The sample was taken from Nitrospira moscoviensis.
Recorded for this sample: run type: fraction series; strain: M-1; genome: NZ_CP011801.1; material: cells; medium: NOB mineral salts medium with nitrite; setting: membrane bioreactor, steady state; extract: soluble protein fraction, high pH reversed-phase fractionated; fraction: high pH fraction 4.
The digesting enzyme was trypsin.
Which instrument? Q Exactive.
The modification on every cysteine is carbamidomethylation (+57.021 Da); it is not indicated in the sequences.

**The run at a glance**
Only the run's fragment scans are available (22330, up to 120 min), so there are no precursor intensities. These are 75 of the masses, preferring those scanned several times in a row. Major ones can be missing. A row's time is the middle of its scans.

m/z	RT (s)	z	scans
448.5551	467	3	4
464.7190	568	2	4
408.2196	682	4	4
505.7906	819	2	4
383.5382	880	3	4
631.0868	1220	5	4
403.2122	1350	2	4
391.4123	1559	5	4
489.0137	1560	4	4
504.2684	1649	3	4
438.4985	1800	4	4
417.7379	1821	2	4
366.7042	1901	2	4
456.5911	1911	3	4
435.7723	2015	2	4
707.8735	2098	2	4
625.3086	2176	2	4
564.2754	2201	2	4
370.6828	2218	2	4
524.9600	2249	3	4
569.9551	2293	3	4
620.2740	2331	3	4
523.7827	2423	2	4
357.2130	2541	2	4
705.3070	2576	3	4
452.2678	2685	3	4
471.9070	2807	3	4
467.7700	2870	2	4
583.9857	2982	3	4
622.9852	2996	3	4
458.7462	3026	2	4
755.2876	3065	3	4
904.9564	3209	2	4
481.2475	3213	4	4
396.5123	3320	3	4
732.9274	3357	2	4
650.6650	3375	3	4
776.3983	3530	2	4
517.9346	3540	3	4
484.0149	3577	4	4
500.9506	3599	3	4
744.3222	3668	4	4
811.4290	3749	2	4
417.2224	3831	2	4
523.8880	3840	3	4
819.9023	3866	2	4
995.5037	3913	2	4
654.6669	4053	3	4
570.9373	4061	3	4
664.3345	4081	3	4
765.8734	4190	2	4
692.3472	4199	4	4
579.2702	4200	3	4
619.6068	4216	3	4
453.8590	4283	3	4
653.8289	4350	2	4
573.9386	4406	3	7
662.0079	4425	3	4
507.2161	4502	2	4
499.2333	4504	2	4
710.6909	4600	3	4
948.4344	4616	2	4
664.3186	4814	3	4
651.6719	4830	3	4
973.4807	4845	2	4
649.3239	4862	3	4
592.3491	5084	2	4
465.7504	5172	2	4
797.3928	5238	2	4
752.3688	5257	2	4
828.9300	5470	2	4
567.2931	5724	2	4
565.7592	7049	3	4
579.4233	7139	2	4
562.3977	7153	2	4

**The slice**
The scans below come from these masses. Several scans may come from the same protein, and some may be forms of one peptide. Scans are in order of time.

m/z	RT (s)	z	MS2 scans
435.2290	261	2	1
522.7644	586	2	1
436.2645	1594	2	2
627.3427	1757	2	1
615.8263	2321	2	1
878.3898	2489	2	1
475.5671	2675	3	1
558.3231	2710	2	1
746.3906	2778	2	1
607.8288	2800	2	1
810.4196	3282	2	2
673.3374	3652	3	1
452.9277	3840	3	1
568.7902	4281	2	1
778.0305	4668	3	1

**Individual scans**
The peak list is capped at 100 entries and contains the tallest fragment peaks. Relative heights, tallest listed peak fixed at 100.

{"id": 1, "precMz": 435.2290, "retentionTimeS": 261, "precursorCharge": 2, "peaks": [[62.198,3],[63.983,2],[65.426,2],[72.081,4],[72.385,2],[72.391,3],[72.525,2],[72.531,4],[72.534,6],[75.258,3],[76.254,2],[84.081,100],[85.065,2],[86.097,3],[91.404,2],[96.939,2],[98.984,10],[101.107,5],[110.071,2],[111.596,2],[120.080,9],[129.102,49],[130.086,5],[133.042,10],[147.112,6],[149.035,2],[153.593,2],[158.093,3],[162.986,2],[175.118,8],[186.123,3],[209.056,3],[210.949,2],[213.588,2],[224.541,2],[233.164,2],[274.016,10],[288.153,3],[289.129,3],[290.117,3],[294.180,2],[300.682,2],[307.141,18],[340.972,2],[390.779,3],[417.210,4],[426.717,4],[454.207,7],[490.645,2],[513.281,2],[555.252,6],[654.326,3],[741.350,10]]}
Peaks accounted for: {"147.112": "y1+ +K", "307.141": "y2+ +C", "454.207": "y3+ +F", "555.252": "y4+ +T", "654.326": "y5+ +V", "741.350": "y6+ +S", "129.102": "y1-H2O+", "130.086": "y1-NH3+", "289.129": "y2-H2O+", "290.117": "y2-NH3+", "101.107": "a1+", "426.717": "prec-NH3++", "288.153": "int. SVT", "72.081": "V immonium", "84.081": "K-NH3 immonium", "120.080": "F immonium", "133.042": "C(cam) immonium"}
Ranking:
- KSVTFCK: 0.99
From: Iron-sulfur cluster carrier protein (nubp, A0A0K2GGU8)

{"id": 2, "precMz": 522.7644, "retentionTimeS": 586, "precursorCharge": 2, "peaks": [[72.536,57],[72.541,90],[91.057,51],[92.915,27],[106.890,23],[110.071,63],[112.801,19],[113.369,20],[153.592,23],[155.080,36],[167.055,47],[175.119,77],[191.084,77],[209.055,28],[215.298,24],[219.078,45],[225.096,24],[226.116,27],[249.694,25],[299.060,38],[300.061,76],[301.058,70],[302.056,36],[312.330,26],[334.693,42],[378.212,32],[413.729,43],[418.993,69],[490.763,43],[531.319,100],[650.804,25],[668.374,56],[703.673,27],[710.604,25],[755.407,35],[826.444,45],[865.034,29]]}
Peaks accounted for: {"175.119": "y1+ +R", "531.319": "y5+", "668.374": "y6+ +H", "334.693": "y6++", "755.407": "y7+ +S", "378.212": "y7++", "826.444": "y8+ +A", "413.729": "y8++", "219.078": "b2+ +M(+15.99)A", "155.080": "b2-CH4SO+", "226.116": "b3-CH4SO+", "191.084": "a2+", "490.763": "prec-CH4SO++", "110.071": "H immonium"}
Ranking:
- M(+15.99)AASHGLSVR: 0.99
From: Chromosomal partitioning protein ParB (parB, A0A0K2G720)

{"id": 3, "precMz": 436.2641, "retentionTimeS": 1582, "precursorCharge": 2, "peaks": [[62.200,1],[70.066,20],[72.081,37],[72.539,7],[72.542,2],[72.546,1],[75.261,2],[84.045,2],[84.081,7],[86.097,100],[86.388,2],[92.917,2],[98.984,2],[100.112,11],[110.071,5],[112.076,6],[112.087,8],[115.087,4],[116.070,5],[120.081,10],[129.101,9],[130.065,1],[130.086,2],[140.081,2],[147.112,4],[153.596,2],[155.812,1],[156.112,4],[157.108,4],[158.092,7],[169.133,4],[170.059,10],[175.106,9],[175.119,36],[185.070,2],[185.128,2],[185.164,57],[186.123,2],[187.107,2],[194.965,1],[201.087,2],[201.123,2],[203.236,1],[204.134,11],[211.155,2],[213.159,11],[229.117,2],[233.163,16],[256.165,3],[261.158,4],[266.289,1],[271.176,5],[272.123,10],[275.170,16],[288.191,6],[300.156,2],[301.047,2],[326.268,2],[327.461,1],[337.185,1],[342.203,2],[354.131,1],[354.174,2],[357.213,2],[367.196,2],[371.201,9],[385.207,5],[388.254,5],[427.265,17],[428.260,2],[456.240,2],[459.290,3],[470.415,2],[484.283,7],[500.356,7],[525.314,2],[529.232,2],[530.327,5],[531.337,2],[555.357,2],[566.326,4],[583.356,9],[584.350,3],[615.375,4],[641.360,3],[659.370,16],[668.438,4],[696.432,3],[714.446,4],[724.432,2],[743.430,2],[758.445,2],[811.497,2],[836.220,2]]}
Peaks accounted for: {"147.112": "y1+ +K", "204.134": "y2+ +G", "275.170": "y3+ +A", "388.254": "y4+ +L", "459.290": "y5+ +A", "530.327": "y6+ +A", "659.370": "y7+ +E", "758.445": "y8+ +V", "213.159": "b2+ +LV", "342.203": "b3+ +E", "129.101": "y1-H2O+", "130.086": "y1-NH3+", "186.123": "y2-H2O+", "187.107": "y2-NH3+", "641.360": "y7-H2O+", "185.164": "a2+", "185.128": "int. AL", "201.087": "int. EA", "201.123": "int. VE-CO", "229.117": "int. VE", "256.165": "int. AAL", "272.123": "int. EAA", "300.156": "int. VEA", "385.207": "int. EAAL", "72.081": "V immonium", "84.045": "E-H2O immonium", "84.081": "K-NH3 immonium", "86.097": "L/I immonium"}
Ranking:
- LVEAALAGK: 0.99
From: Chromosomal partitioning protein ParB (parB, A0A0K2G720)
Likely co-fragmented peptide: RVDLVLR/2 at m/z 435.78, with y1+ 175.119, b3+ 371.201, b4+ 484.283, y4+ 500.356, b5+ 583.356, y6+ 714.446

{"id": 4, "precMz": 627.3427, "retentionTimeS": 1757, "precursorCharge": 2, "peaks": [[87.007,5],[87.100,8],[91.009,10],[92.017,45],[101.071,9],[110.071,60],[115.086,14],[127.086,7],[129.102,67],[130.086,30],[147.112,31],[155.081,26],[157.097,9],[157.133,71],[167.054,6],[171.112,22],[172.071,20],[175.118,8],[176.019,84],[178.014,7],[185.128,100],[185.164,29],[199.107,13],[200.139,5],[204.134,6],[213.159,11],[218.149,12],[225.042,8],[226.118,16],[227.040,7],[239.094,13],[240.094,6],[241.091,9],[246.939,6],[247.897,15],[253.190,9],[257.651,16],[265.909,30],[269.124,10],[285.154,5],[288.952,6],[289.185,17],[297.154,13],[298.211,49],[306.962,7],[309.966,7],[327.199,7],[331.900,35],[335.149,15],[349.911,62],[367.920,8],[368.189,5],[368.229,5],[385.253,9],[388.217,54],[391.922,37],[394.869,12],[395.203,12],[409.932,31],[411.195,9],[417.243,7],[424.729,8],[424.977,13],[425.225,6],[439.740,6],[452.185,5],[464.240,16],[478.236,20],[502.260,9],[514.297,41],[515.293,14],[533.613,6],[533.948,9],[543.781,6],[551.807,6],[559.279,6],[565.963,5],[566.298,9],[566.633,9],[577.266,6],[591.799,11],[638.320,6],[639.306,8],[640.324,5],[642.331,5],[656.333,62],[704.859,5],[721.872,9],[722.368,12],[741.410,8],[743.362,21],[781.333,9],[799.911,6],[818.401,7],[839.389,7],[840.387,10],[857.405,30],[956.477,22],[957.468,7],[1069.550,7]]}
Peaks accounted for: {"147.112": "y1+ +K", "204.134": "y2+ +G", "388.217": "y4+ +PS", "502.260": "y5+ +N", "559.279": "y6+ +G", "656.333": "y7+ +P", "743.362": "y8+ +S", "857.405": "y9+ +N", "956.477": "y10+ +V", "1069.550": "y11+ +I", "185.128": "b2+ +AI", "298.211": "b3+ +I", "129.102": "y1-H2O+", "130.086": "y1-NH3+", "638.320": "y7-H2O+", "639.306": "y7-NH3+", "839.389": "y9-H2O+", "840.387": "y9-NH3+", "157.133": "a2+", "269.124": "int. PGN", "327.199": "int. IVN"}
Ranking:
- AIIVNSPGNPSGK: 0.99
From: Aminotransferase (NITMOv2_4823, A0A0K2GJS5)

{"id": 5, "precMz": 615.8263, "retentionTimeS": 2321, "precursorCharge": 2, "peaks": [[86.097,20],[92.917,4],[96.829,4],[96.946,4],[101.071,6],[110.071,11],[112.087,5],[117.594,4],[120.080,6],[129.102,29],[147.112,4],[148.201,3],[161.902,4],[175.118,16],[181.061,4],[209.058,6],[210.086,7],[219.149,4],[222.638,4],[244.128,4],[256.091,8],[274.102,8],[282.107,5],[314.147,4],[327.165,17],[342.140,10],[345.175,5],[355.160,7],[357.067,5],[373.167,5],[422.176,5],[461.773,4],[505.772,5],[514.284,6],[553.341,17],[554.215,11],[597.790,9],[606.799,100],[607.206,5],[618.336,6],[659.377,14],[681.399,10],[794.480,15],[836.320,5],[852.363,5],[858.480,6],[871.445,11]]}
Peaks accounted for: {"175.118": "y1+ +R", "858.480": "y7+", "274.102": "b3+ +ESG", "373.167": "b4+ +V", "681.399": "y6-CH4SO+", "256.091": "b3-H2O+", "355.160": "b4-H2O+", "345.175": "a4+", "86.097": "L/I immonium", "101.071": "Q immonium", "112.087": "R-NH3 immonium"}
Ranking:
- ESGVLQPVM(+15.99)VR: 0.90
From: Chromosomal partitioning protein ParB (parB, A0A0K2G720)

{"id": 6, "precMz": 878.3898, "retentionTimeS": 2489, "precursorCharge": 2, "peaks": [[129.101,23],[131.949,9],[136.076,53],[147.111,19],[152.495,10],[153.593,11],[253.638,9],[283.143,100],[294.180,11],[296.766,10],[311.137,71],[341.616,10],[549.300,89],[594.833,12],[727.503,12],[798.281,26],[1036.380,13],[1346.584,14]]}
Peaks accounted for: {"147.111": "y1+ +K", "294.180": "y2+ +F", "549.300": "y5+ +PGT", "1346.584": "y12+", "311.137": "b2+ +YF", "129.101": "y1-H2O+", "283.143": "a2+", "136.076": "Y immonium"}
Ranking:
- YFVCNAGEHEPGTFK: 0.90
From: NADH-quinone oxidoreductase, subunit F (nuoF, A0A0K2GHL7)

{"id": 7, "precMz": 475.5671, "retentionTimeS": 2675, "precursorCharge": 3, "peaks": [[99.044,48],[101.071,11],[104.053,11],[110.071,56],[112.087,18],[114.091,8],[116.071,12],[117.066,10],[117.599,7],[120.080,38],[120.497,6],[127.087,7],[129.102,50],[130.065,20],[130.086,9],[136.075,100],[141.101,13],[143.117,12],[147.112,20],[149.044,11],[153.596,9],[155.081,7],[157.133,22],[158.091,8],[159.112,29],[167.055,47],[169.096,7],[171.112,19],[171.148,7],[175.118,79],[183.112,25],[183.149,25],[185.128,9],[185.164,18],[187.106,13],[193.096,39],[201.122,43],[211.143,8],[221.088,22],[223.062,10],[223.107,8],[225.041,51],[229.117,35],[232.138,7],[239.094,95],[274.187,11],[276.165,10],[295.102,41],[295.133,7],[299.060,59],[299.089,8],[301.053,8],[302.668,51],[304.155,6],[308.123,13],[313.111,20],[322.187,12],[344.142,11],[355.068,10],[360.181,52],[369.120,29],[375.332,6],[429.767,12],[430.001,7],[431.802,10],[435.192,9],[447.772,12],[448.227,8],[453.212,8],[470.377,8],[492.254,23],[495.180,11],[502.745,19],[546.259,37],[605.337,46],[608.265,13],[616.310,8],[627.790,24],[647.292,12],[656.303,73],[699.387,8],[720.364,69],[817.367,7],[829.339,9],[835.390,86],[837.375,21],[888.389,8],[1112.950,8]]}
Peaks accounted for: {"175.118": "y1+ +R", "448.227": "y3+ +WS", "302.668": "y4++ +R", "360.181": "y5++ +D", "453.212": "y7++ +AD", "502.745": "y8++ +V", "546.259": "y9++ +S", "627.790": "y10++ +Y", "656.303": "y11++ +G", "171.112": "b2+ +IG", "158.091": "y1-NH3+", "888.389": "y7-NH3+", "647.292": "y11-H2O++", "143.117": "a2+", "308.123": "int. GYS", "112.087": "R-NH3 immonium", "136.075": "Y immonium"}
Ranking:
- IGYSVADDRWSR: 0.99
From: Aminotransferase (NITMOv2_4823, A0A0K2GJS5)

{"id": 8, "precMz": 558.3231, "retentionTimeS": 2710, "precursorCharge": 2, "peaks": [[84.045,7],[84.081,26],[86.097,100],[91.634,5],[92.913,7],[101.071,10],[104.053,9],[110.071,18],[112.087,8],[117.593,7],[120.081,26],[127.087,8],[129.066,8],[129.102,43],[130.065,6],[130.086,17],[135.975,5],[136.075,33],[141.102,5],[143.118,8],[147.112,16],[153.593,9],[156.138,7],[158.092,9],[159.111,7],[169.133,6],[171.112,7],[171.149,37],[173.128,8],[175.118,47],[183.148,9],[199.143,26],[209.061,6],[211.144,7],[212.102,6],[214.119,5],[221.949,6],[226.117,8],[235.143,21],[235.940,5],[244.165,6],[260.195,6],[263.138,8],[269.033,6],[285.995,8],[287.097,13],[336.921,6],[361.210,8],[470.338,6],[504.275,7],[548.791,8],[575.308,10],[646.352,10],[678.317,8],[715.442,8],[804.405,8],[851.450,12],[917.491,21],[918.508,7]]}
Peaks accounted for: {"175.118": "y1+ +R", "504.275": "y4+ +LTD", "575.308": "y5+ +A", "646.352": "y6+ +A", "917.491": "y9+ +LGT", "199.143": "b2+ +VV", "158.092": "y1-NH3+", "171.149": "a2+", "86.097": "L/I immonium", "112.087": "R-NH3 immonium"}
Ranking:
- VVLGTAALTDR: 0.99
From: 1-(5-phosphoribosyl)-5-[(5-phosphoribosylamino)methylideneamino] imidazole-4-carboxamide isomerase (hisA, A0A0K2G9K1)

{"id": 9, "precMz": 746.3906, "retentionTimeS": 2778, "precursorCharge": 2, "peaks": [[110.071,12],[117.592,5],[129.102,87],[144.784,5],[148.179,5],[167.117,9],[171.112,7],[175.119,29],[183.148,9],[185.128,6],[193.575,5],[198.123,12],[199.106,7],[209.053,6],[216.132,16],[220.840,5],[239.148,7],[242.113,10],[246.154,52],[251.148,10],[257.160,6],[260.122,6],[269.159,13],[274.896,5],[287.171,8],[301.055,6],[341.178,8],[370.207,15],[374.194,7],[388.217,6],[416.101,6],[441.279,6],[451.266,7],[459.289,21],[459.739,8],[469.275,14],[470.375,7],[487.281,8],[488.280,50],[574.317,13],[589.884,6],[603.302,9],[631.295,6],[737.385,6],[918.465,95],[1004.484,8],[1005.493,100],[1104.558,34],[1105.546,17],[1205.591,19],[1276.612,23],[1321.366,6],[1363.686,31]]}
Peaks accounted for: {"175.119": "y1+ +R", "246.154": "y2+ +A", "488.280": "y4+ +LE", "603.302": "y5+ +D", "918.465": "y8+ +PFA", "459.739": "y8++", "1005.493": "y9+ +S", "1104.558": "y10+ +V", "1363.686": "y13+ +SAT", "216.132": "b2+ +KS", "287.171": "b3+ +A", "388.217": "b4+ +T", "487.281": "b5+ +V", "574.317": "b6+ +S", "198.123": "b2-H2O+", "199.106": "b2-NH3+", "269.159": "b3-H2O+", "370.207": "b4-H2O+", "469.275": "b5-H2O+", "459.289": "a5+", "737.385": "prec-H2O++", "242.113": "int. SAT-H2O", "260.122": "int. SAT"}
Ranking:
- KSATVSPFADLEAR: 0.99
From: Chromosomal partitioning protein ParB (parB, A0A0K2G720)

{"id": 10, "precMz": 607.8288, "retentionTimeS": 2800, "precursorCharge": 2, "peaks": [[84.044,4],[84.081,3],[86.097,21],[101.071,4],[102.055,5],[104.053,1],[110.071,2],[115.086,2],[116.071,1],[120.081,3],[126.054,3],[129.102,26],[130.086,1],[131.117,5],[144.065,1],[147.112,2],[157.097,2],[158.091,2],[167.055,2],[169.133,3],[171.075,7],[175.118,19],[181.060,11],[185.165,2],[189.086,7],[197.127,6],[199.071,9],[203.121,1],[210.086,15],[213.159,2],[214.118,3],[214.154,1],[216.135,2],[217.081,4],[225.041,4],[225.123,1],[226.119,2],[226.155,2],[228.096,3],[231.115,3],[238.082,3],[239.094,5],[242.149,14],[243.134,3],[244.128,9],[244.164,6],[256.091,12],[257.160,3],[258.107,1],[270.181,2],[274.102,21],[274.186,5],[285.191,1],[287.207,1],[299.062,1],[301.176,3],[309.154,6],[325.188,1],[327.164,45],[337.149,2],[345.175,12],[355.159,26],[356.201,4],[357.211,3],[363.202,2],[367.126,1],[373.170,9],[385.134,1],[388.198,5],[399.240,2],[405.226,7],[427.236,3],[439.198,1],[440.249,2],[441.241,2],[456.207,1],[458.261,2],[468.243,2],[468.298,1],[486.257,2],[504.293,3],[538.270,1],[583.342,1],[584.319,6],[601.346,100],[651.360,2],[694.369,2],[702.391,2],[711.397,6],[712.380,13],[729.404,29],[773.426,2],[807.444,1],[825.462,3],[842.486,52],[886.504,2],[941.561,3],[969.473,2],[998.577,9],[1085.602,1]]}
Compared with scan 5, the neutral mass is about 15.99 Da lighter. The peaks in common include scan 5's b3+, b4+ and y1+. Moved by the same mass: scan 5's y7+ to 842.486.
Peaks accounted for: {"175.118": "y1+ +R", "274.186": "y2+ +V", "405.226": "y3+ +M", "504.293": "y4+ +V", "601.346": "y5+ +P", "301.176": "y5++", "729.404": "y6+ +Q", "842.486": "y7+ +L", "941.561": "y8+ +V", "998.577": "y9+ +G", "1085.602": "y10+ +S", "217.081": "b2+ +ES", "274.102": "b3+ +G", "373.170": "b4+ +V", "486.257": "b5+ +L", "158.091": "y1-NH3+", "257.160": "y2-NH3+", "388.198": "y3-NH3+", "584.319": "y5-NH3+", "712.380": "y6-NH3+", "825.462": "y7-NH3+", "199.071": "b2-H2O+", "256.091": "b3-H2O+", "355.159": "b4-H2O+", "468.243": "b5-H2O+", "102.055": "a1+", "189.086": "a2+", "345.175": "a4+", "458.261": "a5+", "129.102": "int. GV-CO", "157.097": "int. GV", "169.133": "int. PV-CO", "185.165": "int. VL-CO", "197.127": "int. PV", "203.121": "int. VM-CO", "213.159": "int. VL", "214.154": "int. LQ-CO", "226.119": "int. QP", "231.115": "int. VM", "242.149": "int. LQ", "244.128": "int. SGV", "270.181": "int. GVL", "325.188": "int. QPV", "357.211": "int. SGVL", "427.236": "int. PVMV", "84.044": "E-H2O immonium", "86.097": "L/I immonium", "101.071": "Q immonium", "104.053": "M immonium"}
Ranking:
- ESGVLQPVMVR: 0.99
From: Chromosomal partitioning protein ParB (parB, A0A0K2G720)

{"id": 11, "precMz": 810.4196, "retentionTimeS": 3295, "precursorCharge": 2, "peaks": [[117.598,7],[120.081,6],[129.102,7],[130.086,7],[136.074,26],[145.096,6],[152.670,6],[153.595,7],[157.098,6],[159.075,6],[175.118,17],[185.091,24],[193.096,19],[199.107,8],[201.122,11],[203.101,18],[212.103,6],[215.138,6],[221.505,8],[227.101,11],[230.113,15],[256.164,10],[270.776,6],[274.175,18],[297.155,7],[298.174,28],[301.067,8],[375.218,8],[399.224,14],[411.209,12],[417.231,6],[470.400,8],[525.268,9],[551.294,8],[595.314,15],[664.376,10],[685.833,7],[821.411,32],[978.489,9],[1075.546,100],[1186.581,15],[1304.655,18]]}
Peaks accounted for: {"175.118": "y1+ +R", "551.294": "y4+ +TFQ", "664.376": "y5+ +L", "978.489": "y8+ +AQD", "1075.546": "y9+ +P", "1304.655": "y11+ +TQ", "203.101": "b2+ +TT", "417.231": "b4+ +IT", "1186.581": "y10-NH3+", "185.091": "b2-H2O+", "298.174": "b3-H2O+", "399.224": "b4-H2O+", "212.103": "int. TQ-H2O", "215.138": "int. TI", "230.113": "int. TQ", "297.155": "int. QPA", "120.081": "F immonium"}
Ranking:
- TTITQPAQDLTFQR: 0.99
From: Type-2 restriction enzyme PaeR7I (paeR7IR, A0A0K2GCR1)

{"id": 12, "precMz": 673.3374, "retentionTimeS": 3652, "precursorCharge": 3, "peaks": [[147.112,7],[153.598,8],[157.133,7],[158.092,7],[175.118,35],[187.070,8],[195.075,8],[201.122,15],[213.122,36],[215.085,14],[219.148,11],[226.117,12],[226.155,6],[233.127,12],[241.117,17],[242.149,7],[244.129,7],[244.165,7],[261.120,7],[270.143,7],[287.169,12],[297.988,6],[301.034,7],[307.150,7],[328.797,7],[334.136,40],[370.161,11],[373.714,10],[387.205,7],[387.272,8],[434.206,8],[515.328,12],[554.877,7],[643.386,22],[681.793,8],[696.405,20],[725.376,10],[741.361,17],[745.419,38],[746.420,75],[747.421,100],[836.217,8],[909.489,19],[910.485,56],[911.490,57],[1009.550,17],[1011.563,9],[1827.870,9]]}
Peaks accounted for: none made
Ranking: unknown

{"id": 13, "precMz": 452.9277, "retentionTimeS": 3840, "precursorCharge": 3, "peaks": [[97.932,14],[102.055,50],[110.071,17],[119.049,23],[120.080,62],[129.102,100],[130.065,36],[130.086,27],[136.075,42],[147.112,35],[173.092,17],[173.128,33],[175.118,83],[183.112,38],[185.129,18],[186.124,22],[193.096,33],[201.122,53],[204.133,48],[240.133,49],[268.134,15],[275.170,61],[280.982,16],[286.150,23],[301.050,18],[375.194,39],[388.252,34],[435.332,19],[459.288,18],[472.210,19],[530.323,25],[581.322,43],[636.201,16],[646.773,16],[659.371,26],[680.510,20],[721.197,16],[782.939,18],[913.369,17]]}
Against scan 3, the neutral mass is about 485.25 Da heavier. Shared peaks include that scan's y1+, y2+, y3+, y4+, y5+, y6+ and y7+.
Peaks accounted for: {"147.112": "y1+ +K", "204.133": "y2+ +G", "275.170": "y3+ +A", "388.252": "y4+ +L", "459.288": "y5+ +A", "530.323": "y6+ +A", "659.371": "y7+ +E", "129.102": "y1-H2O+", "130.086": "y1-NH3+", "186.124": "y2-H2O+", "581.322": "b5-H2O+", "102.055": "a1+", "201.122": "a2+"}
Ranking:
- EVEKLVEAALAGK: 0.99
From: Chromosomal partitioning protein ParB (parB, A0A0K2G720)

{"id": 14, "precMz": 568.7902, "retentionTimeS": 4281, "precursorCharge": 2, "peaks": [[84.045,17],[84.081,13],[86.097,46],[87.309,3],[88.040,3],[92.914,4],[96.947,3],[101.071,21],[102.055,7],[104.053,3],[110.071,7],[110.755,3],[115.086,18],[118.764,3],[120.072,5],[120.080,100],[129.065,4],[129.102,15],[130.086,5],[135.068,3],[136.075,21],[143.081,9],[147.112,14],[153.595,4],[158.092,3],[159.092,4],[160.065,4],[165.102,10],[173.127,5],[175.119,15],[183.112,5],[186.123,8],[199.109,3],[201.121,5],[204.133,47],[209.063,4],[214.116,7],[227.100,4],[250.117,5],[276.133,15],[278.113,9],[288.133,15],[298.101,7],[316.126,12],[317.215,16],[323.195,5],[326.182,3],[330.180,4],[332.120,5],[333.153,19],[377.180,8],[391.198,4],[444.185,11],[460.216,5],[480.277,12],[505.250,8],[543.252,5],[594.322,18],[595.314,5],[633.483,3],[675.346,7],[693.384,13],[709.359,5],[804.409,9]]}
Peaks accounted for: {"147.112": "y1+ +K", "204.133": "y2+ +G", "317.215": "y3+ +L", "480.277": "y4+ +Y", "594.322": "y5+ +N", "693.384": "y6+ +V", "316.126": "b3+ +(-17.03)-QGF", "444.185": "b4+ +Q", "543.252": "b5+ +V", "129.102": "y1-H2O+", "130.086": "y1-NH3+", "186.123": "y2-H2O+", "804.409": "y7-NH3+", "84.045": "a1+", "288.133": "a3+", "214.116": "int. VN", "250.117": "int. NY-CO", "276.133": "int. FQ", "278.113": "int. NY", "333.153": "int. GFQ", "377.180": "int. VNY", "84.081": "K-NH3 immonium", "86.097": "L/I immonium", "101.071": "Q immonium", "120.080": "F immonium", "136.075": "Y immonium"}
Ranking:
- (-17.03)-QGFQVNYLGK: 0.99
From: Uncharacterized protein (NITMOv2_0369, A0A0K2G791)

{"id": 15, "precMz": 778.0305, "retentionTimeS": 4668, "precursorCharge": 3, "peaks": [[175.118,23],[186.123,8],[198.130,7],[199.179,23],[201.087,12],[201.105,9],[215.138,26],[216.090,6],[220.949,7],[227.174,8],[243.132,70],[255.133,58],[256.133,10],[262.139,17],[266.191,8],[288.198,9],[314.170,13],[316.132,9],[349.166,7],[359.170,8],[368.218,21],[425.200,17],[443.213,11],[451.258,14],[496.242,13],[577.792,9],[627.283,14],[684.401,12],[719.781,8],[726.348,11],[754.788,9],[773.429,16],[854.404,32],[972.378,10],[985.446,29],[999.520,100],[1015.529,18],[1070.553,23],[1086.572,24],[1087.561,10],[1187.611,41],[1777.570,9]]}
Peaks accounted for: {"262.139": "y2+ +DK", "425.200": "y3+ +Y", "496.242": "y4+ +A", "627.283": "y5+ +M", "726.348": "y6+ +V", "854.404": "y8+ +GA", "985.446": "y9+ +M", "227.174": "b2+ +LL", "199.179": "a2+"}
Ranking:
- LLGKEEYGDENVMGAVMAYDK: 0.90
From: Uncharacterized protein (NITMOv2_0369, A0A0K2G791)

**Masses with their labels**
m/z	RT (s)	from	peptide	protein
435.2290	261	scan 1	KSVTFCK	nubp
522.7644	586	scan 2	M(+15.99)AASHGLSVR	parB
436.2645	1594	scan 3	LVEAALAGK	parB
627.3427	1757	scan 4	AIIVNSPGNPSGK	Aminotransferase (A0A0K2GJS5)
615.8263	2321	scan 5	ESGVLQPVM(+15.99)VR	parB
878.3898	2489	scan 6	YFVCNAGEHEPGTFK	nuoF
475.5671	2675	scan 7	IGYSVADDRWSR	Aminotransferase (A0A0K2GJS5)
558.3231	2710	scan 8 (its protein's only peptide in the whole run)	VVLGTAALTDR	hisA (rests on one peptide)
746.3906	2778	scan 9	KSATVSPFADLEAR	parB
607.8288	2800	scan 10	ESGVLQPVMVR	parB
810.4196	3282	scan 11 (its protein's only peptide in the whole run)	TTITQPAQDLTFQR	paeR7IR (rests on one peptide)
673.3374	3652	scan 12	unlabelled	-
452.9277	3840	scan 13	EVEKLVEAALAGK	parB
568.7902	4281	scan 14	(-17.03)-QGFQVNYLGK	Uncharacterized protein (A0A0K2G791)
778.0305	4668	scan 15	LLGKEEYGDENVMGAVMAYDK	Uncharacterized protein (A0A0K2G791)

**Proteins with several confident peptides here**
- Scans 2, 3, 5, 9, 10 and 13: 5 peptides of Chromosomal partitioning protein ParB (parB, A0A0K2G720). These scans cover residues 61-71, 203-225 and 230-243 of its 282 residues.
- Scans 4 and 7: 2 peptides of Aminotransferase (NITMOv2_4823, A0A0K2GJS5). These scans cover residues 163-175 and 242-253 of its 386 residues.
- Scans 14 and 15: 2 peptides of Uncharacterized protein (NITMOv2_0369, A0A0K2G791). These scans cover residues 135-165 of its 175 residues.